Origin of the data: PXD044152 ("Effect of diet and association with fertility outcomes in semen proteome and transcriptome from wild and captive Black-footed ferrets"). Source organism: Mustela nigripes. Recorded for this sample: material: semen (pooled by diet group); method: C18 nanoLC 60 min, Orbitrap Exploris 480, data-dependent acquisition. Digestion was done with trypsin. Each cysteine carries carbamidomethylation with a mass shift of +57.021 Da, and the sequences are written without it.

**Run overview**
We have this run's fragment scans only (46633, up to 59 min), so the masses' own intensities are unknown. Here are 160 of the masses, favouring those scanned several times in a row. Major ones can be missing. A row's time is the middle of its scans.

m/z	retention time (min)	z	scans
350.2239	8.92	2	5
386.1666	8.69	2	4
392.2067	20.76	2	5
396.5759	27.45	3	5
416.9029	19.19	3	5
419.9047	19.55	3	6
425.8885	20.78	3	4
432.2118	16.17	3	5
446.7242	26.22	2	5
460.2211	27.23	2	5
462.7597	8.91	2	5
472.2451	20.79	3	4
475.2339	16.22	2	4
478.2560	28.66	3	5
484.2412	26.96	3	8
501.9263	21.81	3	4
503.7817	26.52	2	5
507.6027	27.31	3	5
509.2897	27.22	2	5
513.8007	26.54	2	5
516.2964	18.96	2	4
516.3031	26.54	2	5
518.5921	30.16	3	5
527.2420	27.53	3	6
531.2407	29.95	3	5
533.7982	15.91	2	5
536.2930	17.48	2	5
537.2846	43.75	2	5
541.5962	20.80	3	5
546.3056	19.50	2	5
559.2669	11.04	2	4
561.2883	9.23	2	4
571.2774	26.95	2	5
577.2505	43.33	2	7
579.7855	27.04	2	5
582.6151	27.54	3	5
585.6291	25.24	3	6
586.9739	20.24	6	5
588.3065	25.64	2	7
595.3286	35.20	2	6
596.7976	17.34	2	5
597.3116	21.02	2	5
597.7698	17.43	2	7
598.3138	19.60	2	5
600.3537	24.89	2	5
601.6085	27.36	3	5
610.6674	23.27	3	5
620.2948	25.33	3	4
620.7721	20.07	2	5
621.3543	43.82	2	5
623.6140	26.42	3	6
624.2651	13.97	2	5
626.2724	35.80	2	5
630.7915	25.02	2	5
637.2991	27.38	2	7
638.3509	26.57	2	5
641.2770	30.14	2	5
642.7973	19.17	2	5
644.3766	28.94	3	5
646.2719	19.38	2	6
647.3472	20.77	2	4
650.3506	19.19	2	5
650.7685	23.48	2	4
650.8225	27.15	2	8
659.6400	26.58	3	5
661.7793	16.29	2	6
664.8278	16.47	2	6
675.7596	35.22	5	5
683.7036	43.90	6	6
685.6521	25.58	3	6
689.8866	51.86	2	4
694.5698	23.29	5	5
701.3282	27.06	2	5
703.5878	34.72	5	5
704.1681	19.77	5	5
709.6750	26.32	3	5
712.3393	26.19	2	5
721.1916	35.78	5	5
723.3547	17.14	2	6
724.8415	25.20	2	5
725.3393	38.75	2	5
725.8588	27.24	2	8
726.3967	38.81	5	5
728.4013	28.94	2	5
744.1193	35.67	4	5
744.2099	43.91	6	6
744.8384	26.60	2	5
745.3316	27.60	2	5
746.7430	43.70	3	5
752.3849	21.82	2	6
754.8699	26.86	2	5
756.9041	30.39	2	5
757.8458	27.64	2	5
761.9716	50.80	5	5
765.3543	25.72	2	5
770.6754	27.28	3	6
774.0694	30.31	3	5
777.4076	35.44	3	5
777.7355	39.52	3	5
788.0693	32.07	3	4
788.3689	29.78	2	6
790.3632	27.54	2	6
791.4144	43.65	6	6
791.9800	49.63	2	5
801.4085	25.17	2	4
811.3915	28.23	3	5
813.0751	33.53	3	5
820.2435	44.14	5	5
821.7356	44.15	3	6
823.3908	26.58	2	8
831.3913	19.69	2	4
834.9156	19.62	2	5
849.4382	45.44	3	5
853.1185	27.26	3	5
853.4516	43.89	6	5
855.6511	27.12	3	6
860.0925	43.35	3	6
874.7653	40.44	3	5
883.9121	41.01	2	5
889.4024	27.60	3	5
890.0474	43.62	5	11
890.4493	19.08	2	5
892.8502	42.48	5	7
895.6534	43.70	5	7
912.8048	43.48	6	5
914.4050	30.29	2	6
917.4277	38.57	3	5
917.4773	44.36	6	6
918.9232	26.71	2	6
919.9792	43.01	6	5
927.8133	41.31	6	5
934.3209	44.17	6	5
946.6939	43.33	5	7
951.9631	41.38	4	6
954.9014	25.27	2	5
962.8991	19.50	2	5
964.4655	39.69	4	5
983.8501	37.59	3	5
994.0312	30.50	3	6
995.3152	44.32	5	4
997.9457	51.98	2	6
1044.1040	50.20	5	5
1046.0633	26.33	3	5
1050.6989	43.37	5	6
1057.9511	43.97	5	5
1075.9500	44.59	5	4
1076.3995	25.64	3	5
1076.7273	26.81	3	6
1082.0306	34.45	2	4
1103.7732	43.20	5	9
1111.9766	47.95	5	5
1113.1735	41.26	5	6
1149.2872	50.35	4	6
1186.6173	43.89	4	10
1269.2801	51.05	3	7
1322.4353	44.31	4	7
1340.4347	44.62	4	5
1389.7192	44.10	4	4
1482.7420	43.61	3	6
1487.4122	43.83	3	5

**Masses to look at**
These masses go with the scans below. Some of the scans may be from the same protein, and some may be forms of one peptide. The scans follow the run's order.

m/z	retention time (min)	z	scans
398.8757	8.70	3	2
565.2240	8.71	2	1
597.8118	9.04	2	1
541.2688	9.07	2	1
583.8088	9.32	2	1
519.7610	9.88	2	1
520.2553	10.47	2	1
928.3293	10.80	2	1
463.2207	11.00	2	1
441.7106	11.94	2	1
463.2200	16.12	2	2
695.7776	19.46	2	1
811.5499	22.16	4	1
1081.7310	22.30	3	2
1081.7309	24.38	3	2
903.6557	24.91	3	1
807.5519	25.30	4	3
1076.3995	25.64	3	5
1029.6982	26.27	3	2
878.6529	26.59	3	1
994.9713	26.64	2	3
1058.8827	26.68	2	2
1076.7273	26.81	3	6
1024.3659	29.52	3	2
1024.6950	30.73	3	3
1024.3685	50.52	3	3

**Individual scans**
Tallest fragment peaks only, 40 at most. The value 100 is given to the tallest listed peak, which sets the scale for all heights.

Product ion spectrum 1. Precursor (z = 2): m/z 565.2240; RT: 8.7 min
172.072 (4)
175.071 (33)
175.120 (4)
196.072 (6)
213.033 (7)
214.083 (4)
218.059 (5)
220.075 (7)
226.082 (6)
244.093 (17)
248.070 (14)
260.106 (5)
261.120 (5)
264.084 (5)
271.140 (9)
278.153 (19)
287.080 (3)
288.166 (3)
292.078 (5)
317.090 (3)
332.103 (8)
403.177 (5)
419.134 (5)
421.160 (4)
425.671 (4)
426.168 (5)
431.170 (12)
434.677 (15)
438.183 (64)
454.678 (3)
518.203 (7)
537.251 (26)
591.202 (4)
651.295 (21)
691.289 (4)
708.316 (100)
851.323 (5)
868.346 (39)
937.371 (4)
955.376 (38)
Assigned peaks: 278.153 = y2 +MK; 438.183 = y3 +C; 537.251 = y4 +V; 651.295 = y5 +N; 708.316 = y6 +G; 868.346 = y7 +C; 434.677 = y7²⁺; 955.376 = y8 +S; 175.071 = b2 +SS; 421.160 = y3-NH3; 691.289 = y6-NH3; 851.323 = y7-NH3; 937.371 = y8-H2O; 244.093 = b3-H2O; 172.072 = int(GN); 218.059 = int(CG); 220.075 = int(SC-CO); 248.070 = int(SC); 260.106 = int(VC); 264.084 = int(CM-CO); 271.140 = int(GNV); 292.078 = int(CM); 332.103 = int(CGN); 419.134 = int(SCGN); 431.170 = int(CGNV)
Suggested sequence: SSSCGNVCMK
Confidence: 0.99

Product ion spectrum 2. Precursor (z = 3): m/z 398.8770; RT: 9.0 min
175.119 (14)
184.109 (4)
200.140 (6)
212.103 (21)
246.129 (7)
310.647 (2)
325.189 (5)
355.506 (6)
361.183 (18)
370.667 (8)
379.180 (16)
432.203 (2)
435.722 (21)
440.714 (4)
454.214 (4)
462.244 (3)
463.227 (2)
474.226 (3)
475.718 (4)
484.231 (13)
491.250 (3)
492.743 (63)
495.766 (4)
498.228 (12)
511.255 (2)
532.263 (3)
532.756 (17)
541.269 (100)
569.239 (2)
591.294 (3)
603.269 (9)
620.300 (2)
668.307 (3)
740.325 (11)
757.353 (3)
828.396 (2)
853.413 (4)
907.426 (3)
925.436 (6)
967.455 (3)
Assigned peaks: 175.119 = y1 +R; 491.250 = y3 +CR; 246.129 = y3²⁺; 310.647 = y4²⁺ +E; 757.353 = y5 +H; 379.180 = y5²⁺; 435.722 = y6²⁺ +I; 492.743 = y7²⁺ +N; 541.269 = y8²⁺ +P; 361.183 = y8³⁺; 325.189 = b3 +IPN; 474.226 = y3-NH3; 603.269 = y4-NH3; 740.325 = y5-NH3; 370.667 = y5-NH3²⁺; 853.413 = y6-NH3; 967.455 = y7-NH3; 484.231 = y7-NH3²⁺; 532.263 = y8-H2O²⁺; 532.756 = y8-NH3²⁺; 184.109 = int(PN-CO); 212.103 = int(PN); 462.244 = int(PNIH)
Suggested sequence: IPNIHECRR
Confidence: 0.99

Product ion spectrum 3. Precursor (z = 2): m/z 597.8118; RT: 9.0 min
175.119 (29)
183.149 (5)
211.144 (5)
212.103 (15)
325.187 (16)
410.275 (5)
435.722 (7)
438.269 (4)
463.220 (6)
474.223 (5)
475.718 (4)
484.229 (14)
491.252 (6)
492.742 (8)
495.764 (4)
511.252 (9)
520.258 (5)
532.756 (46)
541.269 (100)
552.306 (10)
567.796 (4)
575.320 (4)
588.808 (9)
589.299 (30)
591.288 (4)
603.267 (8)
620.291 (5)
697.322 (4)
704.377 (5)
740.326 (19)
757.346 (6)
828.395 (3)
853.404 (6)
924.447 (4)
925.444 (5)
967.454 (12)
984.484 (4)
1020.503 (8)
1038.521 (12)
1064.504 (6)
The same neutral mass as scan 2, at another charge and at about the same time. Shared peaks include scan 2's b3, y1, y3, y5, y6²⁺, y7²⁺ and y8²⁺.
Assigned peaks: 175.119 = y1 +R; 491.252 = y3 +CR; 620.291 = y4 +E; 757.346 = y5 +H; 435.722 = y6²⁺ +I; 984.484 = y7 +N; 492.742 = y7²⁺; 541.269 = y8²⁺ +P; 211.144 = b2 +IP; 325.187 = b3 +N; 438.269 = b4 +I; 704.377 = b6 +HE; 1020.503 = b8 +CR; 474.223 = y3-NH3; 603.267 = y4-NH3; 740.326 = y5-NH3; 853.404 = y6-NH3; 967.454 = y7-NH3; 484.229 = y7-NH3²⁺; 1064.504 = y8-NH3; 532.756 = y8-NH3²⁺; 183.149 = a2; 410.275 = a4; 588.808 = precursor-H2O²⁺; 589.299 = precursor-NH3²⁺; 212.103 = int(PN); 591.288 = int(PNIHE)
Suggested sequence: IPNIHECRR
Confidence: 0.99

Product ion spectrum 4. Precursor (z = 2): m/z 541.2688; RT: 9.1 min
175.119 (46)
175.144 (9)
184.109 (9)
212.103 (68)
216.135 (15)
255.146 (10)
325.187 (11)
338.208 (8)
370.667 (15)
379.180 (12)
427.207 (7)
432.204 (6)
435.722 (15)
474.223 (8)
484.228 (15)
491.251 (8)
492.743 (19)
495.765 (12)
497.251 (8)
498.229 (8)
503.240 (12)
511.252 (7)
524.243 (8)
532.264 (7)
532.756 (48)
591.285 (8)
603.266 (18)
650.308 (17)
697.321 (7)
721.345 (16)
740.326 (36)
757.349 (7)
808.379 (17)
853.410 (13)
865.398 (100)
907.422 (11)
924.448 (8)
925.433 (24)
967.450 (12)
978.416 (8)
Against scan 3, the neutral mass is about 113.09 Da lighter. The peaks in common include that scan's y1, y3, y5, y6²⁺ and y7²⁺. Shifted by that mass: scan 3's b3 to 212.103 (b2 here), b4 to 325.187 (b3 here), b6 to 591.285 (b5 here), b8 to 907.422 (b7 here).
Assigned peaks: 175.119 = y1 +R; 491.251 = y3 +CR; 757.349 = y5 +HE; 379.180 = y5²⁺; 435.722 = y6²⁺ +I; 492.743 = y7²⁺ +N; 212.103 = b2 +PN; 325.187 = b3 +I; 591.285 = b5 +HE; 907.422 = b7 +CR; 474.223 = y3-NH3; 603.266 = y4-NH3; 740.326 = y5-NH3; 370.667 = y5-NH3²⁺; 853.410 = y6-NH3; 427.207 = y6-NH3²⁺; 967.450 = y7-NH3; 484.228 = y7-NH3²⁺; 184.109 = a2; 532.264 = precursor-H2O²⁺; 532.756 = precursor-NH3²⁺
Suggested sequence: PNIHECRR
Confidence: 0.98

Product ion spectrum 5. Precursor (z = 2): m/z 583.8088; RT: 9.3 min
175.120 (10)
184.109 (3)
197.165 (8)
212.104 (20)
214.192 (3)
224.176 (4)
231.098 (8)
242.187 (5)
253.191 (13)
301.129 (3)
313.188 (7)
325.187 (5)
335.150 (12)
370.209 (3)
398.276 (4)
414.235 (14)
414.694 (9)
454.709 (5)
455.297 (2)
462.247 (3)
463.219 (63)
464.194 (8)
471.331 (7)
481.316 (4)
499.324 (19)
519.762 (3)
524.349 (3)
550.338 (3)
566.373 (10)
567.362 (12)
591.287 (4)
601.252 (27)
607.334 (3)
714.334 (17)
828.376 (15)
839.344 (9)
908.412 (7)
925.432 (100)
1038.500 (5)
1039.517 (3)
Assigned peaks: 175.120 = y1 +R; 335.150 = y2 +C; 464.194 = y3 +E; 601.252 = y4 +H; 301.129 = y4²⁺; 714.334 = y5 +I; 828.376 = y6 +N; 414.694 = y6²⁺; 925.432 = y7 +P; 463.219 = y7²⁺; 1038.500 = y8 +I; 519.762 = y8²⁺; 242.187 = b2 +KI; 566.373 = b5 +PNI; 908.412 = y7-NH3; 454.709 = y7-NH3²⁺; 224.176 = b2-H2O; 214.192 = a2; 184.109 = int(PN-CO); 212.104 = int(PN); 325.187 = int(IPN); 462.247 = int(PNIH); 591.287 = int(PNIHE)
Suggested sequence: KIPNIHECR
Confidence: 0.99

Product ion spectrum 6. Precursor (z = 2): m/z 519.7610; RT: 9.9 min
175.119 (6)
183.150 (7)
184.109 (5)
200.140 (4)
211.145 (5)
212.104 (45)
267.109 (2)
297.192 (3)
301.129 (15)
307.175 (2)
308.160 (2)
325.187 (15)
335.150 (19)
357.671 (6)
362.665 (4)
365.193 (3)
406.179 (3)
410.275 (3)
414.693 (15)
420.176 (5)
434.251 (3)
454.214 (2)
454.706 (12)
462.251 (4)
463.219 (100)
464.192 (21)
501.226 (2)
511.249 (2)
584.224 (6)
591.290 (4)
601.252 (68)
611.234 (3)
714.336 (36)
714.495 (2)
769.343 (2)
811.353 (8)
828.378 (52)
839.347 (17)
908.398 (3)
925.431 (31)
Relative to scan 5, this peptide measures about 128.10 Da lighter. The peaks in common include that scan's y3, y4, y4²⁺, y5, y6, y6²⁺, y7 and y7²⁺.
Assigned peaks: 175.119 = y1 +R; 335.150 = y2 +C; 464.192 = y3 +E; 601.252 = y4 +H; 301.129 = y4²⁺; 714.336 = y5 +I; 357.671 = y5²⁺; 828.378 = y6 +N; 414.693 = y6²⁺; 925.431 = y7 +P; 463.219 = y7²⁺; 211.145 = b2 +IP; 325.187 = b3 +N; 584.224 = y4-NH3; 811.353 = y6-NH3; 406.179 = y6-NH3²⁺; 908.398 = y7-NH3; 454.214 = y7-H2O²⁺; 454.706 = y7-NH3²⁺; 307.175 = b3-H2O; 308.160 = b3-NH3; 183.150 = a2; 297.192 = a3; 511.249 = precursor-NH3²⁺; 184.109 = int(PN-CO); 212.104 = int(PN); 267.109 = int(HE); 365.193 = int(NIH); 591.290 = int(PNIHE)
Suggested sequence: IPNIHECR
Confidence: 0.99

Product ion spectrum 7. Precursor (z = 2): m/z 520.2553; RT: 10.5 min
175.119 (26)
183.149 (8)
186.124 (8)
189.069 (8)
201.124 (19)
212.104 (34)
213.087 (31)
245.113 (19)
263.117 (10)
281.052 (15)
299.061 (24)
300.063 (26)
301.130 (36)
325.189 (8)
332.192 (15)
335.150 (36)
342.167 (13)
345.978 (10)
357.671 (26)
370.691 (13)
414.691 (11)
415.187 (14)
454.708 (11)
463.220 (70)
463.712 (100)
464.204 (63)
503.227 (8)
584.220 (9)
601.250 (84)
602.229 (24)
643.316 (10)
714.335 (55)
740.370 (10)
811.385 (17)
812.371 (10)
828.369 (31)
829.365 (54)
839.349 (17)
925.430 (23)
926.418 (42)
Compared with scan 6, this peptide measures about 0.99 Da heavier. The peaks in common include that scan's y1, y2, y4, y4²⁺, y5 and y5²⁺. Shifted by that mass, divided by the ion's charge: that scan's y6 to 829.365, y6²⁺ to 415.187, y7 to 926.418, y7²⁺ to 463.712.
Assigned peaks: 175.119 = y1 +R; 335.150 = y2 +C; 601.250 = y4 +HE; 301.130 = y4²⁺; 714.335 = y5 +I; 357.671 = y5²⁺; 829.365 = y6 +N(deam); 415.187 = y6²⁺; 926.418 = y7 +P; 463.712 = y7²⁺; 584.220 = y4-NH3; 454.708 = y7-H2O²⁺; 183.149 = a2; 213.087 = int(PN(deam))
Suggested sequence: IPN(deam)IHECR
Confidence: 0.99

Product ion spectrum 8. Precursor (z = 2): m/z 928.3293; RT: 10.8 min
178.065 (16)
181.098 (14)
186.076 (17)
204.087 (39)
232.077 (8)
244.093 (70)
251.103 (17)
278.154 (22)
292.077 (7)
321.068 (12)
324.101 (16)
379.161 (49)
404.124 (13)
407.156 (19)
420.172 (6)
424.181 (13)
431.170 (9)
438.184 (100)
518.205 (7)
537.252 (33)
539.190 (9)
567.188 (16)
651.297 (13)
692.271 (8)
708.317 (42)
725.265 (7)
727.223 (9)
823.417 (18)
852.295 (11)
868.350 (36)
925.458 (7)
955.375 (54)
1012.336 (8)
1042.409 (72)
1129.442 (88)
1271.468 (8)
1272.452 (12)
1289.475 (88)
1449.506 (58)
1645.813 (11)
Against scan 1, this peptide measures about 726.21 Da heavier. Recurring here: that scan's y2, y3, y4, y5, y6, y7 and y8.
Assigned peaks: 278.154 = y2 +MK; 438.184 = y3 +C; 537.252 = y4 +V; 651.297 = y5 +N; 708.317 = y6 +G; 868.350 = y7 +C; 955.375 = y8 +S; 1042.409 = y9 +S; 1129.442 = y10 +S; 1289.475 = y11 +C; 1449.506 = y12 +C; 725.265 = y12²⁺; 244.093 = b3 +AGD; 407.156 = b4 +Y; 567.188 = b5 +C; 727.223 = b6 +C; 420.172 = y3-H2O; 1271.468 = y11-H2O; 1272.452 = y11-NH3; 379.161 = a4; 539.190 = a5; 292.077 = int(CM); 321.068 = int(CC); 324.101 = int(YC); 431.170 = int(CGNV)
Suggested sequence: AGDYCCSSSCGNVCMK
Confidence: 0.99

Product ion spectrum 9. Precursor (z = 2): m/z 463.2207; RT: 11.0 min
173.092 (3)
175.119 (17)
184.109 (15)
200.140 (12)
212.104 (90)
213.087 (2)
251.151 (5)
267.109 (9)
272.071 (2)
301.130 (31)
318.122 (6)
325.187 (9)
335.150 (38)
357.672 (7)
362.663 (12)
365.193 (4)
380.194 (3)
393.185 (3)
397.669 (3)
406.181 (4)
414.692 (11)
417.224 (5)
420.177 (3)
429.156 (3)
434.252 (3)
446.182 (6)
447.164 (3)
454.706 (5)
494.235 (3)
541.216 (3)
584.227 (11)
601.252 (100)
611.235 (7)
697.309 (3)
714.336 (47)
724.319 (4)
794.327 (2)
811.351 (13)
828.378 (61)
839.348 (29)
Against scan 6, this peptide measures about 113.08 Da lighter. Recurring here: that scan's y1, y2, y4, y4²⁺, y5, y5²⁺, y6 and y6²⁺. Moved by the same mass: scan 6's b3 to 212.104 (b2 here).
Assigned peaks: 175.119 = y1 +R; 335.150 = y2 +C; 601.252 = y4 +HE; 301.130 = y4²⁺; 714.336 = y5 +I; 357.672 = y5²⁺; 828.378 = y6 +N; 414.692 = y6²⁺; 212.104 = b2 +PN; 325.187 = b3 +I; 318.122 = y2-NH3; 446.182 = y3-H2O; 447.164 = y3-NH3; 584.227 = y4-NH3; 697.309 = y5-NH3; 811.351 = y6-NH3; 406.181 = y6-NH3²⁺; 184.109 = a2; 454.706 = precursor-NH3²⁺; 251.151 = int(IH); 267.109 = int(HE); 365.193 = int(NIH); 380.194 = int(IHE); 494.235 = int(NIHE)
Suggested sequence: PNIHECR
Confidence: 0.98

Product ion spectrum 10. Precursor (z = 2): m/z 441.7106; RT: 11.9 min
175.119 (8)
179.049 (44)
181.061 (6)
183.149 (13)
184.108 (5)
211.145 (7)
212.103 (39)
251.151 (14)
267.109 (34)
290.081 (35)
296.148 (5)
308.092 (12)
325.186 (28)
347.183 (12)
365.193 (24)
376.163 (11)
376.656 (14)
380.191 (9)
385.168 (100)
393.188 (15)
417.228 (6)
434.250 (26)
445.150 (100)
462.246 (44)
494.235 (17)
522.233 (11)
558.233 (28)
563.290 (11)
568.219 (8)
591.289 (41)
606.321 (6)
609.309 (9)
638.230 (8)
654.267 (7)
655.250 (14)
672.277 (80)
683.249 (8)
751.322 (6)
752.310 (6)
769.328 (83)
Compared with scan 6, the neutral mass is about 156.10 Da lighter. Recurring here: that scan's b2 and b3. Shifted by that mass: that scan's y2 to 179.049 (y1 here), y3 to 308.092 (y2 here), y4 to 445.150 (y3 here), y5 to 558.233 (y4 here), y6 to 672.277 (y5 here).
Assigned peaks: 179.049 = y1 +C; 308.092 = y2 +E; 445.150 = y3 +H; 558.233 = y4 +I; 672.277 = y5 +N; 769.328 = y6 +P; 385.168 = y6²⁺; 211.145 = b2 +IP; 325.186 = b3 +N; 290.081 = y2-H2O; 654.267 = y5-H2O; 655.250 = y5-NH3; 751.322 = y6-H2O; 752.310 = y6-NH3; 376.163 = y6-H2O²⁺; 376.656 = y6-NH3²⁺; 183.149 = a2; 184.108 = int(PN-CO); 212.103 = int(PN); 251.151 = int(IH); 267.109 = int(HE); 365.193 = int(NIH); 380.191 = int(IHE); 462.246 = int(PNIH); 494.235 = int(NIHE); 591.289 = int(PNIHE)
Suggested sequence: IPNIHEC
Confidence: 0.99

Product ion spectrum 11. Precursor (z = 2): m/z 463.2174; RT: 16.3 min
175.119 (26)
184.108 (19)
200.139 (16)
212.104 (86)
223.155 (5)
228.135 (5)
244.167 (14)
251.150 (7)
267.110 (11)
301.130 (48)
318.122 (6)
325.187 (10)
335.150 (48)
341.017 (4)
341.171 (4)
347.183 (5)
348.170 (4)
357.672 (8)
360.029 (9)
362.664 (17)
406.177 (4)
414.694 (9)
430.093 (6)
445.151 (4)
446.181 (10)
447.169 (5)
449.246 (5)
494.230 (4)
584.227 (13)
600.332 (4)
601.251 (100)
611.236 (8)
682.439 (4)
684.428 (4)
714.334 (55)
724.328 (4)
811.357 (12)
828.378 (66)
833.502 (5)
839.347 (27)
Same precursor as scan 9, but 5 min later. The peaks in common include scan 9's y1, y2, y4, y4²⁺, y5, y5²⁺, y6 and y6²⁺.
Assigned peaks: 175.119 = y1 +R; 335.150 = y2 +C; 601.251 = y4 +HE; 301.130 = y4²⁺; 714.334 = y5 +I; 357.672 = y5²⁺; 828.378 = y6 +N; 414.694 = y6²⁺; 212.104 = b2 +PN; 325.187 = b3 +I; 318.122 = y2-NH3; 446.181 = y3-H2O; 447.169 = y3-NH3; 584.227 = y4-NH3; 811.357 = y6-NH3; 406.177 = y6-NH3²⁺; 184.108 = a2; 200.139 = int(NI-CO); 223.155 = int(IH-CO); 228.135 = int(NI); 251.150 = int(IH); 267.110 = int(HE)
Suggested sequence: PNIHECR
Confidence: 0.98

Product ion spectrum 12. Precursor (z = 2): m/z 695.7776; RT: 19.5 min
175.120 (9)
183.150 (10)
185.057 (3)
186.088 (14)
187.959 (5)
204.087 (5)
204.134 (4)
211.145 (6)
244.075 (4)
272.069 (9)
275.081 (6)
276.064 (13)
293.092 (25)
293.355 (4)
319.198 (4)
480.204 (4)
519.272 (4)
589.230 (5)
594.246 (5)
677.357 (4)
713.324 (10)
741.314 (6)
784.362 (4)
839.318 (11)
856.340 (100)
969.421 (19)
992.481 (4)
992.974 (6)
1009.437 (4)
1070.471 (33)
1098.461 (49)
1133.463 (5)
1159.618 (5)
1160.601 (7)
Assigned peaks: 293.092 = y2 +CN; 480.204 = b3 +RYC; 594.246 = b4 +N; 741.314 = b5 +F; 856.340 = b6 +D; 969.421 = b7 +I; 1098.461 = b8 +E; 275.081 = y2-H2O; 276.064 = y2-NH3; 839.318 = b6-NH3; 713.324 = a5; 1070.471 = a8
Suggested sequence: RYCNFDIECN
Confidence: 0.99

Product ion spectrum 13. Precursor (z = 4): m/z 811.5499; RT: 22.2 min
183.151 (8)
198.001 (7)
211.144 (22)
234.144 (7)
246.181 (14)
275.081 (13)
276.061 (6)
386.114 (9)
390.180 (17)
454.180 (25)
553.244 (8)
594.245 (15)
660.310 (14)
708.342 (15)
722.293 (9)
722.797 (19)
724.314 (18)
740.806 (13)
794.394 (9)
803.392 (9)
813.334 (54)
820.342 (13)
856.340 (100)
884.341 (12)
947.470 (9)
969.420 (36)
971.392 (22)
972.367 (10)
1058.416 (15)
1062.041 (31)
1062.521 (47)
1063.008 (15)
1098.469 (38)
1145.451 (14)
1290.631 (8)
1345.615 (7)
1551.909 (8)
Compared with scan 12, the neutral mass is about 1852.63 Da heavier. Shared peaks include that scan's b4, b6, b7 and b8.
Assigned peaks: 454.180 = y3 +CM(ox)K; 553.244 = y4 +V; 724.314 = y6 +GN; 884.341 = y7 +C; 1058.416 = y9 +SS; 1145.451 = y10 +S; 594.245 = b4; 856.340 = b6 +FD; 969.420 = b7 +I; 1098.469 = b8 +E; 722.293 = b11²⁺ +CNA; 390.180 = y3-CH4SO; 660.310 = y6-CH4SO; 820.342 = y7-CH4SO; 275.081 = int(CN)
Suggested sequence: RYCNFDIECNAGDYCCSSSCGNVCM(ox)K
Confidence: 0.90

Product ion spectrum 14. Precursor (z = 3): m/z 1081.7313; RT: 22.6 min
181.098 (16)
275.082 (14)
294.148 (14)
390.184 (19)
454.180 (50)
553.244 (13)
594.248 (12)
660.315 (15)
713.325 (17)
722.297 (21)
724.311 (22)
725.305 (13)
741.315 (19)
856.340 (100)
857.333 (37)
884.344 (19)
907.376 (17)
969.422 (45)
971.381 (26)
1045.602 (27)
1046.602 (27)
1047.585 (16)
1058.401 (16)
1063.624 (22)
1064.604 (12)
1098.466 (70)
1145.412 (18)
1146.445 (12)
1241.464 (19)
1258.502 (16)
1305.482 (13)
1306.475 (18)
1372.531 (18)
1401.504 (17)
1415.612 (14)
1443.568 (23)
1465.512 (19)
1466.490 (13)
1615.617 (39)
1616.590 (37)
The same neutral mass as scan 13, at another charge and at about the same time. The peaks in common include that scan's b7, b8, b11²⁺, y3, y4, y6, y7 and y9.
Assigned peaks: 294.148 = y2 +M(ox)K; 454.180 = y3 +C; 553.244 = y4 +V; 724.311 = y6 +GN; 884.344 = y7 +C; 971.381 = y8 +S; 1058.401 = y9 +S; 1305.482 = y11 +CS; 1465.512 = y12 +C; 594.248 = b4; 741.315 = b5 +F; 856.340 = b6 +D; 969.422 = b7 +I; 1098.466 = b8 +E; 1258.502 = b9 +C; 1372.531 = b10 +N; 1443.568 = b11 +A; 722.297 = b11²⁺; 1615.617 = b13 +GD; 660.315 = y6-CH4SO; 907.376 = y8-CH4SO; 1401.504 = y12-CH4SO; 1241.464 = b9-NH3; 1466.490 = b24-H2O²⁺; 275.082 = int(CN); 1306.475 = y11 isotope
Suggested sequence: RYCNFDIECNAGDYCCSSSCGNVCM(ox)K
Confidence: 0.99

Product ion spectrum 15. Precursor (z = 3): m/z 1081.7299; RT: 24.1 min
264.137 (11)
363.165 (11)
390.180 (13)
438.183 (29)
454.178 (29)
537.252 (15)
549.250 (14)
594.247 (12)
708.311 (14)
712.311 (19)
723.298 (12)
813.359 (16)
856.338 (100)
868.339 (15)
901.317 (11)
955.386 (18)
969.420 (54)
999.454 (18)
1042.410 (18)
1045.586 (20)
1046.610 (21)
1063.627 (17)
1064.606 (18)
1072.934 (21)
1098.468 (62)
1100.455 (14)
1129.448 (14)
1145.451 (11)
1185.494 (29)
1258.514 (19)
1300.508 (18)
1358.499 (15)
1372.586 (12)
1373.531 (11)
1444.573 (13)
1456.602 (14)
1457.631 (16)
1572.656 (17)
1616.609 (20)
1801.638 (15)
The same neutral mass as scan 13, in a different charge state, but 2 min later. Shared peaks include scan 13's b4, b6, b7, b8, y3 and y10.
Assigned peaks: 454.178 = y3 +CM(ox)K; 1145.451 = y10; 594.247 = b4; 856.338 = b6 +FD; 969.420 = b7 +I; 1098.468 = b8 +E; 1258.514 = b9 +C; 390.180 = y3-CH4SO; 723.298 = b5-H2O
Suggested sequence: RYCNFDIECNAGDYCCSSSCGNVCM(ox)K
Confidence: 0.90

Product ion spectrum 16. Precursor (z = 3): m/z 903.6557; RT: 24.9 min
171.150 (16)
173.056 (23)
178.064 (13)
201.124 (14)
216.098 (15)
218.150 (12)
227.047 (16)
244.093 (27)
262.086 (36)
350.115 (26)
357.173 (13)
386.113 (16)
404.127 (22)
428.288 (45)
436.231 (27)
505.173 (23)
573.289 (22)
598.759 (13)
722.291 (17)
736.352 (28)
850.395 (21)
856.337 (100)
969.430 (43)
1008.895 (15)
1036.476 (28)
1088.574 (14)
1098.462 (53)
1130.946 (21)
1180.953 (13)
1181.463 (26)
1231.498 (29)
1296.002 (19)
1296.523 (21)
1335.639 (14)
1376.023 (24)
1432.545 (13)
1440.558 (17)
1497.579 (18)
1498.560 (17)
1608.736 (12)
Relative to scan 12, this peptide measures about 1318.40 Da heavier. Recurring here: that scan's b6, b7 and b8.
Assigned peaks: 350.115 = y3 +CGN; 856.337 = b6; 969.430 = b7 +I; 1098.462 = b8 +E; 722.291 = b11²⁺ +CNA; 173.056 = y2-NH3; 244.093 = int(AGD)
Suggested sequence: RYCNFDIECNAGDYCCSSSCGN
Confidence: 0.60

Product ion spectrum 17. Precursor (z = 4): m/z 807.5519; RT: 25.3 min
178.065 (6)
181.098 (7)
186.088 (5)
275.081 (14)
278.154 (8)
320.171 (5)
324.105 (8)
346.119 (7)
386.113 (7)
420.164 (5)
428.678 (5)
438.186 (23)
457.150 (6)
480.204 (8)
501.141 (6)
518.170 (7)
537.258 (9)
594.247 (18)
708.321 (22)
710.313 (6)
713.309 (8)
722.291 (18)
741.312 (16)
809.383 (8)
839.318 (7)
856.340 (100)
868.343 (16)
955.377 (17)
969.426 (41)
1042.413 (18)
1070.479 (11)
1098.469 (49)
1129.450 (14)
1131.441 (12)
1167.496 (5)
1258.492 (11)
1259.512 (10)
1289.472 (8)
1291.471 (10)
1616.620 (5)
Compared with scan 15, this peptide measures about 15.99 Da lighter. Shared peaks include that scan's b4, b6, b7, b8 and b9. Moved by the same mass: scan 15's y3 to 438.186, y10 to 1129.450.
Assigned peaks: 278.154 = y2 +MK; 438.186 = y3 +C; 537.258 = y4 +V; 708.321 = y6 +GN; 868.343 = y7 +C; 955.377 = y8 +S; 1042.413 = y9 +S; 1129.450 = y10 +S; 1289.472 = y11 +C; 320.171 = b2 +RY; 480.204 = b3 +C; 594.247 = b4 +N; 741.312 = b5 +F; 856.340 = b6 +D; 428.678 = b6²⁺; 969.426 = b7 +I; 1098.469 = b8 +E; 1258.492 = b9 +C; 722.291 = b11²⁺ +NA; 839.318 = b6-NH3; 420.164 = b6-NH3²⁺; 1070.479 = a8; 186.088 = int(NA); 275.081 = int(CN); 346.119 = int(CNA)
Suggested sequence: RYCNFDIECNAGDYCCSSSCGNVCMK
Confidence: 0.99

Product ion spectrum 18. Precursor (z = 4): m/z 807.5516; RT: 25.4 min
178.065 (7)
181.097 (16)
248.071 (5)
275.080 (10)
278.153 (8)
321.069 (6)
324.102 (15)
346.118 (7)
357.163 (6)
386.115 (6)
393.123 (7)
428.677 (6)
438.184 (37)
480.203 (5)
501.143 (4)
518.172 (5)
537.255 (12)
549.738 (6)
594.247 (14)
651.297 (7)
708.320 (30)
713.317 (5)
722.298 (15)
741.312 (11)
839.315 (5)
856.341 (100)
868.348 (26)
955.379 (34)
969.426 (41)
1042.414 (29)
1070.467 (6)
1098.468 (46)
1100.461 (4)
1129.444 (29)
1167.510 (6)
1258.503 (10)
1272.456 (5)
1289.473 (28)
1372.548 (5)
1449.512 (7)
The same precursor as scan 17 and at about the same time. The peaks in common include that scan's y3, y4, y6, y7, y8, y9, y10 and y11.
Assigned peaks: 278.153 = y2 +MK; 438.184 = y3 +C; 537.255 = y4 +V; 651.297 = y5 +N; 708.320 = y6 +G; 868.348 = y7 +C; 955.379 = y8 +S; 1042.414 = y9 +S; 1129.444 = y10 +S; 1289.473 = y11 +C; 1449.512 = y12 +C; 480.203 = b3 +RYC; 594.247 = b4 +N; 741.312 = b5 +F; 856.341 = b6 +D; 428.677 = b6²⁺; 969.426 = b7 +I; 1098.468 = b8 +E; 549.738 = b8²⁺; 1258.503 = b9 +C; 1372.548 = b10 +N; 722.298 = b11²⁺ +A; 1272.456 = y11-NH3; 839.315 = b6-NH3; 713.317 = a5; 248.071 = int(CS); 275.080 = int(CN); 321.069 = int(CC); 324.102 = int(YC); 346.118 = int(CNA)
Suggested sequence: RYCNFDIECNAGDYCCSSSCGNVCMK
Confidence: 0.99

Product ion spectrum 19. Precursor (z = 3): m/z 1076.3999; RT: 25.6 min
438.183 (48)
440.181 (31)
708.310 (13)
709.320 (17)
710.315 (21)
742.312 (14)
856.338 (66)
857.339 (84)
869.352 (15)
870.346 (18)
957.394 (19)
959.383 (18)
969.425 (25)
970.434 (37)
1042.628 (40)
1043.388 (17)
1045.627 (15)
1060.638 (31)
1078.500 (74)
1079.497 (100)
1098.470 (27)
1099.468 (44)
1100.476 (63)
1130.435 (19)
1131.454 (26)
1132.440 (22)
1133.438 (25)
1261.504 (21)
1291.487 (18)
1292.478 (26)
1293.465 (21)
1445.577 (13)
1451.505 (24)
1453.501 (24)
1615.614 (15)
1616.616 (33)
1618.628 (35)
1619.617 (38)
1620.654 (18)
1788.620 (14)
Same neutral mass as scan 18, at another charge and at about the same time. Recurring here: that scan's b6, b7, b8, y3 and y6.
Assigned peaks: 438.183 = y3 +CMK; 708.310 = y6 +GNV; 856.338 = b6; 969.425 = b7 +I; 1098.470 = b8 +E; 1615.614 = b13
Suggested sequence: RYCNFDIECNAGDYCCSSSCGNVCMK
Confidence: 0.60

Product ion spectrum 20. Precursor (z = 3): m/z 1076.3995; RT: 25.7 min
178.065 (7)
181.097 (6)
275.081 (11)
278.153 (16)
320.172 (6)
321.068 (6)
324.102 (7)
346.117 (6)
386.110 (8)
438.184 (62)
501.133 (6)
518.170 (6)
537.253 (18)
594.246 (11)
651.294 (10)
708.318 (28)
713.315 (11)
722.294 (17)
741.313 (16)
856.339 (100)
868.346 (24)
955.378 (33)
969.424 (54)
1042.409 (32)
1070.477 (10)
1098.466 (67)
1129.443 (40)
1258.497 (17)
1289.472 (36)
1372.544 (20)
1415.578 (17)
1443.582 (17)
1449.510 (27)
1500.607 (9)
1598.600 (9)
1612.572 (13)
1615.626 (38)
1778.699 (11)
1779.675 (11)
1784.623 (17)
Same neutral mass as scan 18, at another charge and at about the same time. Recurring here: scan 18's y5, y6, y7, y8, y9, y10, y11 and y12.
Assigned peaks: 278.153 = y2 +MK; 438.184 = y3 +C; 537.253 = y4 +V; 651.294 = y5 +N; 708.318 = y6 +G; 868.346 = y7 +C; 955.378 = y8 +S; 1042.409 = y9 +S; 1129.443 = y10 +S; 1289.472 = y11 +C; 1449.510 = y12 +C; 1612.572 = y13 +Y; 1784.623 = y15 +GD; 320.172 = b2 +RY; 594.246 = b4 +CN; 741.313 = b5 +F; 856.339 = b6 +D; 969.424 = b7 +I; 1098.466 = b8 +E; 1258.497 = b9 +C; 1372.544 = b10 +N; 1443.582 = b11 +A; 722.294 = b11²⁺; 1500.607 = b12 +G; 1615.626 = b13 +D; 1778.699 = b14 +Y; 1598.600 = b13-NH3; 713.315 = a5; 1070.477 = a8; 1415.578 = a11; 275.081 = int(CN); 321.068 = int(CC); 324.102 = int(YC); 346.117 = int(CNA)
Suggested sequence: RYCNFDIECNAGDYCCSSSCGNVCMK
Confidence: 0.99

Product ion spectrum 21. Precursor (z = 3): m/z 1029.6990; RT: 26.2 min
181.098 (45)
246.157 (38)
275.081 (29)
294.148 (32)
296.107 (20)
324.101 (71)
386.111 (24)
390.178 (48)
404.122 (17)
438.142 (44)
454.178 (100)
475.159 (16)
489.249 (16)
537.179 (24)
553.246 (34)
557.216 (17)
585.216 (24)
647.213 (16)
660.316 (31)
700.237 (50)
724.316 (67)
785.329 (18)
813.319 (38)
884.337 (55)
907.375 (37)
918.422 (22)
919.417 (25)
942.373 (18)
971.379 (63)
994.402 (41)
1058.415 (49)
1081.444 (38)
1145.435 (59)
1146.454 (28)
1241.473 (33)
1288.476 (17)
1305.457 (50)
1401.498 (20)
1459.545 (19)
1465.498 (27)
Against scan 15, the neutral mass is about 156.09 Da lighter. The peaks in common include that scan's y3 and y10. Shifted by that mass: that scan's b6 to 700.237 (b5 here), b7 to 813.319 (b6 here), b8 to 942.373 (b7 here).
Assigned peaks: 294.148 = y2 +M(ox)K; 454.178 = y3 +C; 553.246 = y4 +V; 724.316 = y6 +GN; 884.337 = y7 +C; 971.379 = y8 +S; 1058.415 = y9 +S; 1145.435 = y10 +S; 1305.457 = y11 +C; 1465.498 = y12 +C; 324.101 = b2 +YC; 438.142 = b3 +N; 585.216 = b4 +F; 700.237 = b5 +D; 813.319 = b6 +I; 942.373 = b7 +E; 1459.545 = b12; 390.178 = y3-CH4SO; 489.249 = y4-CH4SO; 660.316 = y6-CH4SO; 907.375 = y8-CH4SO; 994.402 = y9-CH4SO; 1081.444 = y10-CH4SO; 1241.473 = y11-CH4SO; 1401.498 = y12-CH4SO; 296.107 = a2; 557.216 = a4; 785.329 = a6; 275.081 = int(CN); 386.111 = int(ECN-H2O); 404.122 = int(ECN); 475.159 = int(ECNA); 537.179 = int(CNFD)
Suggested sequence: YCNFDIECNAGDYCCSSSCGNVCM(ox)K
Confidence: 0.99

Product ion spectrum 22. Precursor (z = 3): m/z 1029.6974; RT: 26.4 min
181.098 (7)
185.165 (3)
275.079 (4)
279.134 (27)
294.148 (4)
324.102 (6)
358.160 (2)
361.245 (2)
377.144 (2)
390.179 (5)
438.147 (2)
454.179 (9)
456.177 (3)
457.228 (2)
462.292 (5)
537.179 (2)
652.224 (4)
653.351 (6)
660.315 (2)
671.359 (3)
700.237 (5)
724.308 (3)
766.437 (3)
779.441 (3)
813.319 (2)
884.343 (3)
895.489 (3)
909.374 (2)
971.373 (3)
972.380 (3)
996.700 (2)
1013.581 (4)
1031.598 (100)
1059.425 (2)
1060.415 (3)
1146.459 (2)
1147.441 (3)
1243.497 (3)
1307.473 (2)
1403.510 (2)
Same precursor as scan 21 and at about the same time. Recurring here: scan 21's b3, b5, b6, y2, y3, y6, y7 and y8.
Assigned peaks: 294.148 = y2 +M(ox)K; 454.179 = y3 +C; 724.308 = y6 +GNV; 884.343 = y7 +C; 971.373 = y8 +S; 324.102 = b2 +YC; 438.147 = b3 +N; 700.237 = b5 +FD; 813.319 = b6 +I; 390.179 = y3-CH4SO; 660.315 = y6-CH4SO; 972.380 = y8 isotope
Suggested sequence: YCNFDIECNAGDYCCSSSCGNVCM(ox)K
Confidence: 0.90

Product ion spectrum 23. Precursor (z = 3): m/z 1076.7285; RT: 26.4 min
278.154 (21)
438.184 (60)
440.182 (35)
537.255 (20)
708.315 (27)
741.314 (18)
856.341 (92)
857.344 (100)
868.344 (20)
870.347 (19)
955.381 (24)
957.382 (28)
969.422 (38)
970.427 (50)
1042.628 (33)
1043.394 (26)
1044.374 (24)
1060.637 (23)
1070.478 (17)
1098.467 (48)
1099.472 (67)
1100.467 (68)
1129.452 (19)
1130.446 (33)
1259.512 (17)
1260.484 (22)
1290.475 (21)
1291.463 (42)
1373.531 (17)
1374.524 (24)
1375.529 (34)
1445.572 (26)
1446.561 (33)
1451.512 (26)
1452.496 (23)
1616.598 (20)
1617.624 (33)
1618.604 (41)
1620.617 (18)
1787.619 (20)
Against scan 17, the neutral mass is about 0.99 Da heavier. Shared peaks include scan 17's b8, y2, y3, y4, y6, y7, y8 and y10.
Assigned peaks: 278.154 = y2 +MK; 438.184 = y3 +C; 537.255 = y4 +V; 708.315 = y6 +GN; 868.344 = y7 +C; 955.381 = y8 +S; 1129.452 = y10 +SS; 741.314 = b5; 856.341 = b6 +D; 969.422 = b7 +I; 1098.467 = b8 +E; 1373.531 = b10 +CN(deam); 1616.598 = b13 +AGD; 1070.478 = a8; 857.344 = b6 isotope; 1374.524 = b10 isotope; 1375.529 = b10 2nd isotope
Suggested sequence: RYCNFDIECN(deam)AGDYCCSSSCGNVCMK
Confidence: 0.98

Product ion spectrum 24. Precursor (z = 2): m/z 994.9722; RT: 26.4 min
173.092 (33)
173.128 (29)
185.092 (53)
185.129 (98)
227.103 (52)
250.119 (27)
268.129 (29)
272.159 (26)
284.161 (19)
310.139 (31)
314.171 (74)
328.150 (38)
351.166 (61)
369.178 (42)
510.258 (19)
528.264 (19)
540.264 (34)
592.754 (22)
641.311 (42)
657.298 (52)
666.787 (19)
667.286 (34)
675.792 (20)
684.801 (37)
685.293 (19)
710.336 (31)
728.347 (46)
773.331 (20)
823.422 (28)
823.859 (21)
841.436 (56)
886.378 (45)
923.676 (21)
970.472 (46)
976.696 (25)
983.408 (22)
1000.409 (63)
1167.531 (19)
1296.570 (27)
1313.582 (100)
Assigned peaks: 185.129 = b2 +IA; 314.171 = b3 +E; 540.264 = b5 +PE; 641.311 = b6 +T; 728.347 = b7 +S; 841.436 = b8 +I; 970.472 = b9 +E; 1313.582 = b12 +NDN; 173.092 = y2-H2O; 272.159 = y3-H2O; 710.336 = b7-H2O; 823.422 = b8-H2O; 1296.570 = b12-NH3; 185.092 = int(PS); 227.103 = int(EP); 310.139 = int(PET-H2O); 328.150 = int(PET); 528.264 = int(PETSI)
Suggested sequence: IAEPETSIENDNPSTTVAT
Confidence: 0.90

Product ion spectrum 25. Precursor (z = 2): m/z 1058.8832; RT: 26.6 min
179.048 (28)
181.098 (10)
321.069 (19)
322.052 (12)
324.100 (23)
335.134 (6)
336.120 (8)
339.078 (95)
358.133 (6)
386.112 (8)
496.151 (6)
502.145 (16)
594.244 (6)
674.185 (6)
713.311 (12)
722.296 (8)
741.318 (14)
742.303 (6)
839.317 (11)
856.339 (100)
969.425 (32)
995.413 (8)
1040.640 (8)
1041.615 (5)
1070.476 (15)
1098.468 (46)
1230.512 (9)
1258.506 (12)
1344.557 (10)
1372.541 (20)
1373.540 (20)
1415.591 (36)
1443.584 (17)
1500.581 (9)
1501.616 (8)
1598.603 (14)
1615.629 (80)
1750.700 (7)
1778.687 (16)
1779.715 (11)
Compared with scan 12, the neutral mass is about 726.21 Da heavier. Recurring here: scan 12's b4, b5, b6, b7 and b8.
Assigned peaks: 179.048 = y1 +C; 339.078 = y2 +C; 502.145 = y3 +Y; 674.185 = y5 +GD; 594.244 = b4; 741.318 = b5 +F; 856.339 = b6 +D; 969.425 = b7 +I; 1098.468 = b8 +E; 1258.506 = b9 +C; 1372.541 = b10 +N; 1443.584 = b11 +A; 722.296 = b11²⁺; 1500.581 = b12 +G; 1615.629 = b13 +D; 1778.687 = b14 +Y; 321.069 = y2-H2O; 839.317 = b6-NH3; 1598.603 = b13-NH3; 1070.476 = a8; 1415.591 = a11; 1750.700 = a14; 324.100 = int(YC); 336.120 = int(GDY); 358.133 = int(NAGD); 496.151 = int(GDYC); 1373.540 = b10 isotope
Suggested sequence: RYCNFDIECNAGDYCC
Confidence: 0.99

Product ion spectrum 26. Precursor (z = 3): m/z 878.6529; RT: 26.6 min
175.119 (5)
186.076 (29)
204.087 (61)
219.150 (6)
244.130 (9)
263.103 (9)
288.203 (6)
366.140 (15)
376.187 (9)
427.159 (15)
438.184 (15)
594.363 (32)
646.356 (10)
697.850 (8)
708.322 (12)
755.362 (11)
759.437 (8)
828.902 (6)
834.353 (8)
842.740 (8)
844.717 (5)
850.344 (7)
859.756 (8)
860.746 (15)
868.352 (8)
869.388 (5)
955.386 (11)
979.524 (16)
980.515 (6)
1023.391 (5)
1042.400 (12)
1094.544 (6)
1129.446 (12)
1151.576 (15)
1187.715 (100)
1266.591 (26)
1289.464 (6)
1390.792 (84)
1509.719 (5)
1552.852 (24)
Relative to scan 20, the neutral mass is about 593.24 Da lighter. Recurring here: that scan's y3, y6, y7, y8, y9, y10 and y11. Shifted by that mass: that scan's b6 to 263.103 (b2 here), b7 to 376.187 (b3 here), b11 to 850.344 (b7 here).
Assigned peaks: 438.184 = y3 +CMK; 708.322 = y6 +GNV; 868.352 = y7 +C; 955.386 = y8 +S; 1042.400 = y9 +S; 1129.446 = y10 +S; 1289.464 = y11 +C; 263.103 = b2 +FD; 376.187 = b3 +I; 850.344 = b7
Suggested sequence: FDIECNAGDYCCSSSCGNVCMK
Confidence: 0.90

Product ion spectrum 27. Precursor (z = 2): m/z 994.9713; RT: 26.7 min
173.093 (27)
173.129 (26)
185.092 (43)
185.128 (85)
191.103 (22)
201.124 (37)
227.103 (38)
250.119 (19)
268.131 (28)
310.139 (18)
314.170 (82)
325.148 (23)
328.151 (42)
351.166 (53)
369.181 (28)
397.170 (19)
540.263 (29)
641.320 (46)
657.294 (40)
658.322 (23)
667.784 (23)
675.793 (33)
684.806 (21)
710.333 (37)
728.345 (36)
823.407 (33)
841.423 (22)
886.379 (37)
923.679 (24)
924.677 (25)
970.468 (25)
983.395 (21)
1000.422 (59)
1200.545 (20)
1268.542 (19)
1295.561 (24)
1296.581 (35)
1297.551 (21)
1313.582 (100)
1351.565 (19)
Same precursor as scan 24 and at about the same time. Shared peaks include that scan's b2, b3, b5, b6, b7, b8, b9 and b12.
Assigned peaks: 191.103 = y2 +AT; 185.128 = b2 +IA; 314.170 = b3 +E; 540.263 = b5 +PE; 641.320 = b6 +T; 728.345 = b7 +S; 841.423 = b8 +I; 970.468 = b9 +E; 1313.582 = b12 +NDN; 173.093 = y2-H2O; 710.333 = b7-H2O; 823.407 = b8-H2O; 1295.561 = b12-H2O; 173.129 = int(SI-CO); 185.092 = int(PS); 201.124 = int(SI); 227.103 = int(EP); 310.139 = int(PET-H2O); 328.151 = int(PET)
Suggested sequence: IAEPETSIENDNPSTTVAT
Confidence: 0.99

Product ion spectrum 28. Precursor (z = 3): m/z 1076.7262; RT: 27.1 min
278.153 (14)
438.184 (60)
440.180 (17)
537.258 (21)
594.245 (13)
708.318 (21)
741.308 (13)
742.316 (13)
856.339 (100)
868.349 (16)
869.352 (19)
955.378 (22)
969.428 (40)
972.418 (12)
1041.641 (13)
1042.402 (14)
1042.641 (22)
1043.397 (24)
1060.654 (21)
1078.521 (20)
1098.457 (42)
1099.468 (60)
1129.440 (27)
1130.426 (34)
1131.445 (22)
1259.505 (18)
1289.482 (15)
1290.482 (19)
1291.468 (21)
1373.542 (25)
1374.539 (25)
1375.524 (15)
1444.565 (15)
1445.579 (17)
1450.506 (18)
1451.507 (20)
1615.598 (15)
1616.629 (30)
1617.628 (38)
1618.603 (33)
Same precursor as scan 23. Shared peaks include that scan's b13, y2, y3, y4, y6, y7, y8 and y10.
Assigned peaks: 278.153 = y2 +MK; 438.184 = y3 +C; 537.258 = y4 +V; 708.318 = y6 +GN; 868.349 = y7 +C; 955.378 = y8 +S; 1042.402 = y9 +S; 1129.440 = y10 +S; 1289.482 = y11 +C; 594.245 = b4; 741.308 = b5 +F; 856.339 = b6 +D; 969.428 = b7 +I; 1098.457 = b8 +E; 1373.542 = b10 +CN(deam); 1444.565 = b11 +A; 1616.629 = b13 +GD; 1290.482 = y11 isotope; 1374.539 = b10 isotope; 1445.579 = b11 isotope; 1617.628 = b13 isotope
Suggested sequence: RYCNFDIECN(deam)AGDYCCSSSCGNVCMK
Confidence: 0.98

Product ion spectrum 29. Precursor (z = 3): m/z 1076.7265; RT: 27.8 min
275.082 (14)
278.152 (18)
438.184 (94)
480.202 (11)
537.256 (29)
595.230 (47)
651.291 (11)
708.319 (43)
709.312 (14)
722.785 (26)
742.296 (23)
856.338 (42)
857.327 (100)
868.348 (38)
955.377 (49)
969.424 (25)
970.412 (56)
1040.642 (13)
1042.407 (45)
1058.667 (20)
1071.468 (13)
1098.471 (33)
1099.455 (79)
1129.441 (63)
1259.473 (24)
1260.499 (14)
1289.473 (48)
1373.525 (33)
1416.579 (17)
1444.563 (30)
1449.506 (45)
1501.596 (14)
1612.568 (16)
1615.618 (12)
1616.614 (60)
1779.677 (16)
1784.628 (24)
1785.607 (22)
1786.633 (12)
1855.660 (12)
Same precursor as scan 28. A modification may sit on another residue here, which would move the fragments between the two sites. The peaks in common include that scan's y3, y4, y6, y7, y8, y9, y10 and y11.
Assigned peaks: 278.152 = y2 +MK; 438.184 = y3 +C; 537.256 = y4 +V; 651.291 = y5 +N; 708.319 = y6 +G; 868.348 = y7 +C; 955.377 = y8 +S; 1042.407 = y9 +S; 1129.441 = y10 +S; 1289.473 = y11 +C; 1449.506 = y12 +C; 1612.568 = y13 +Y; 1784.628 = y15 +GD; 1855.660 = y16 +A; 480.202 = b3 +RYC; 595.230 = b4 +N(deam); 742.296 = b5 +F; 857.327 = b6 +D; 970.412 = b7 +I; 1099.455 = b8 +E; 1259.473 = b9 +C; 1373.525 = b10 +N; 1444.563 = b11 +A; 722.785 = b11²⁺; 1501.596 = b12 +G; 1616.614 = b13 +D; 1779.677 = b14 +Y; 275.082 = int(CN)
Suggested sequence: RYCN(deam)FDIECNAGDYCCSSSCGNVCMK
Confidence: 0.99

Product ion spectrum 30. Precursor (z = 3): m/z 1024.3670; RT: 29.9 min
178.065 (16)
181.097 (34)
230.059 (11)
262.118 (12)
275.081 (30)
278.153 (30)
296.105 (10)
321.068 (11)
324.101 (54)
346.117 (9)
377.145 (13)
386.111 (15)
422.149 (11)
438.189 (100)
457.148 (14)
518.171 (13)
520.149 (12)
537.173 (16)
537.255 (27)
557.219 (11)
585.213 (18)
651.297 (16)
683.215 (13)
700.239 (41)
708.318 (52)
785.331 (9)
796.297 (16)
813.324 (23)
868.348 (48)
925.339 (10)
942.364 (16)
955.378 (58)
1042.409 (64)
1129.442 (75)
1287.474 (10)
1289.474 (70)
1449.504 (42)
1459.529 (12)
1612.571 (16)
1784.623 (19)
Against scan 22, this peptide measures about 15.99 Da lighter. Recurring here: that scan's b2, b5 and b6. Shifted by that mass: that scan's y2 to 278.153, y3 to 438.189, y6 to 708.318, y7 to 868.348, y8 to 955.378.
Assigned peaks: 278.153 = y2 +MK; 438.189 = y3 +C; 537.255 = y4 +V; 651.297 = y5 +N; 708.318 = y6 +G; 868.348 = y7 +C; 955.378 = y8 +S; 1042.409 = y9 +S; 1129.442 = y10 +S; 1289.474 = y11 +C; 1449.504 = y12 +C; 1612.571 = y13 +Y; 1784.623 = y15 +GD; 324.101 = b2 +YC; 585.213 = b4 +NF; 700.239 = b5 +D; 813.324 = b6 +I; 942.364 = b7 +E; 1287.474 = b10 +CNA; 1459.529 = b12 +GD; 683.215 = b5-NH3; 796.297 = b6-NH3; 925.339 = b7-NH3; 296.105 = a2; 557.219 = a4; 785.331 = a6; 262.118 = int(NF); 275.081 = int(CN); 321.068 = int(CC); 346.117 = int(CNA); 377.145 = int(NFD); 422.149 = int(CNF); 537.173 = int(CNFD)
Suggested sequence: YCNFDIECNAGDYCCSSSCGNVCMK
Confidence: 0.99

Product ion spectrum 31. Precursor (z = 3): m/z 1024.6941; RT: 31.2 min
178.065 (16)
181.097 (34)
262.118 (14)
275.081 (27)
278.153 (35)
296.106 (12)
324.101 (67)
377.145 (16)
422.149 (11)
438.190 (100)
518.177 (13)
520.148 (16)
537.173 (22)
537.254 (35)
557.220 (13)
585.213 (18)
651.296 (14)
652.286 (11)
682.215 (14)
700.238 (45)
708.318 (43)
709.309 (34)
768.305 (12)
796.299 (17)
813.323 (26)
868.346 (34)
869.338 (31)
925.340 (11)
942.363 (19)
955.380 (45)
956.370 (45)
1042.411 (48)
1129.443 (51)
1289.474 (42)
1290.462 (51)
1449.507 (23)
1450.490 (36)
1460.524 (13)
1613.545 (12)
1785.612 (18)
Relative to scan 30, this peptide measures about 0.98 Da heavier. The peaks in common include scan 30's y5, y6, y7, y8, y9, y10, y11 and y12.
Assigned peaks: 278.153 = y2 +MK; 537.254 = y4 +VC; 651.296 = y5 +N; 708.318 = y6 +G; 868.346 = y7 +C; 955.380 = y8 +S; 1042.411 = y9 +S; 1129.443 = y10 +S; 1289.474 = y11 +C; 1449.507 = y12 +C; 324.101 = b2 +YC; 585.213 = b4 +NF; 700.238 = b5 +D; 813.323 = b6 +I; 942.363 = b7 +E; 796.299 = b6-NH3; 925.340 = b7-NH3; 296.106 = a2; 557.220 = a4; 262.118 = int(NF); 275.081 = int(CN); 377.145 = int(NFD); 422.149 = int(CNF); 537.173 = int(CNFD)
Suggested sequence: YCNFDIECN(deam)AGDYCCSSSCGNVCMK
Confidence: 0.70

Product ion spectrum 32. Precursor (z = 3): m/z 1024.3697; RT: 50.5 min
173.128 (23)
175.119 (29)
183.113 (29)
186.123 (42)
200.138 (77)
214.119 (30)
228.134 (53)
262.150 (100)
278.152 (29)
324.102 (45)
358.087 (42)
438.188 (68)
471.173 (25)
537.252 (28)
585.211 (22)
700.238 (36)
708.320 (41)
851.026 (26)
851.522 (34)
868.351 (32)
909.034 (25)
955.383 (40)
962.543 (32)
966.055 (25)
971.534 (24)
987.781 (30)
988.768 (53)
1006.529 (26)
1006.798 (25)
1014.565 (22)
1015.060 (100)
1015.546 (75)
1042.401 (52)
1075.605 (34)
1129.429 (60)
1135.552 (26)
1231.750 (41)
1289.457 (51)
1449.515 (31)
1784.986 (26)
The same precursor as scan 30, but 21 min later. The peaks in common include scan 30's y4, y6, y7, y8, y9, y10, y11 and y12.
Assigned peaks: 278.152 = y2 +MK; 438.188 = y3 +C; 537.252 = y4 +V; 708.320 = y6 +GN; 868.351 = y7 +C; 955.383 = y8 +S; 1042.401 = y9 +S; 1129.429 = y10 +S; 1289.457 = y11 +C; 1449.515 = y12 +C; 324.102 = b2 +YC; 585.211 = b4 +NF; 700.238 = b5 +D
Suggested sequence: YCNFDIECNAGDYCCSSSCGNVCMK
Confidence: 0.99

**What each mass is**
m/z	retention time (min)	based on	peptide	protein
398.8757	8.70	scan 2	IPNIHECRR	WAP domain-containing protein (M3Z1Q1)
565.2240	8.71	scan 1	SSSCGNVCMK	WAP domain-containing protein (M3Z1Q1)
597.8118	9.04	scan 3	IPNIHECRR	WAP domain-containing protein (M3Z1Q1)
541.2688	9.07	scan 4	PNIHECRR	WAP domain-containing protein (M3Z1Q1)
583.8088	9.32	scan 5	KIPNIHECR	WAP domain-containing protein (M3Z1Q1)
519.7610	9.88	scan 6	IPNIHECR	WAP domain-containing protein (M3Z1Q1)
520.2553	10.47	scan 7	IPN(deam)IHECR	WAP domain-containing protein (M3Z1Q1)
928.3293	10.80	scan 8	AGDYCCSSSCGNVCMK	WAP domain-containing protein (M3Z1Q1)
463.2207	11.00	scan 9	PNIHECR	WAP domain-containing protein (M3Z1Q1)
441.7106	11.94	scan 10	IPNIHEC	WAP domain-containing protein (M3Z1Q1)
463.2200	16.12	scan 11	PNIHECR	WAP domain-containing protein (M3Z1Q1)
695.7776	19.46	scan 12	RYCNFDIECN	WAP domain-containing protein (M3Z1Q1)
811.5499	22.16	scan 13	RYCNFDIECNAGDYCCSSSCGNVCM(ox)K	WAP domain-containing protein (M3Z1Q1)
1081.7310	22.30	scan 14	RYCNFDIECNAGDYCCSSSCGNVCM(ox)K	WAP domain-containing protein (M3Z1Q1)
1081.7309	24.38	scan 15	RYCNFDIECNAGDYCCSSSCGNVCM(ox)K	WAP domain-containing protein (M3Z1Q1)
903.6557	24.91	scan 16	RYCNFDIECNAGDYCCSSSCGN (uncertain)	WAP domain-containing protein (M3Z1Q1), if the peptide is right
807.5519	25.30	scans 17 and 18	RYCNFDIECNAGDYCCSSSCGNVCMK	WAP domain-containing protein (M3Z1Q1)
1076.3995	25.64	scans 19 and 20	RYCNFDIECNAGDYCCSSSCGNVCMK	WAP domain-containing protein (M3Z1Q1)
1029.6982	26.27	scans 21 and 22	YCNFDIECNAGDYCCSSSCGNVCM(ox)K	WAP domain-containing protein (M3Z1Q1)
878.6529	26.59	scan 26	FDIECNAGDYCCSSSCGNVCMK	WAP domain-containing protein (M3Z1Q1)
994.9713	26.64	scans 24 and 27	IAEPETSIENDNPSTTVAT	WAP domain-containing protein (M3Z1Q1)
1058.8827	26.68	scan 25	RYCNFDIECNAGDYCC	WAP domain-containing protein (M3Z1Q1)
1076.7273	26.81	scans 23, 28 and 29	RYCN(deam)FDIECNAGDYCCSSSCGNVCMK	WAP domain-containing protein (M3Z1Q1)
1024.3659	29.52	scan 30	YCNFDIECNAGDYCCSSSCGNVCMK	WAP domain-containing protein (M3Z1Q1)
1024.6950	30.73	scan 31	YCNFDIECN(deam)AGDYCCSSSCGNVCMK (uncertain)	WAP domain-containing protein (M3Z1Q1), if the peptide is right
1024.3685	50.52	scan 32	YCNFDIECNAGDYCCSSSCGNVCMK	WAP domain-containing protein (M3Z1Q1)

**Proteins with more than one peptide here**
- Scans 1, 2, 3, 4, 5, 6, 7, 8, 9, 10, 11, 12, 13, 14, 15, 17, 18, 20, 21, 22, 23, 24, 25, 26, 27, 28, 29, 30 and 32: 14 peptides of WAP domain-containing protein (M3Z1Q1, Mustela putorius). These scans cover residues 48-101 of its 105 residues. Scans 16, 19 and 31 may belong here too.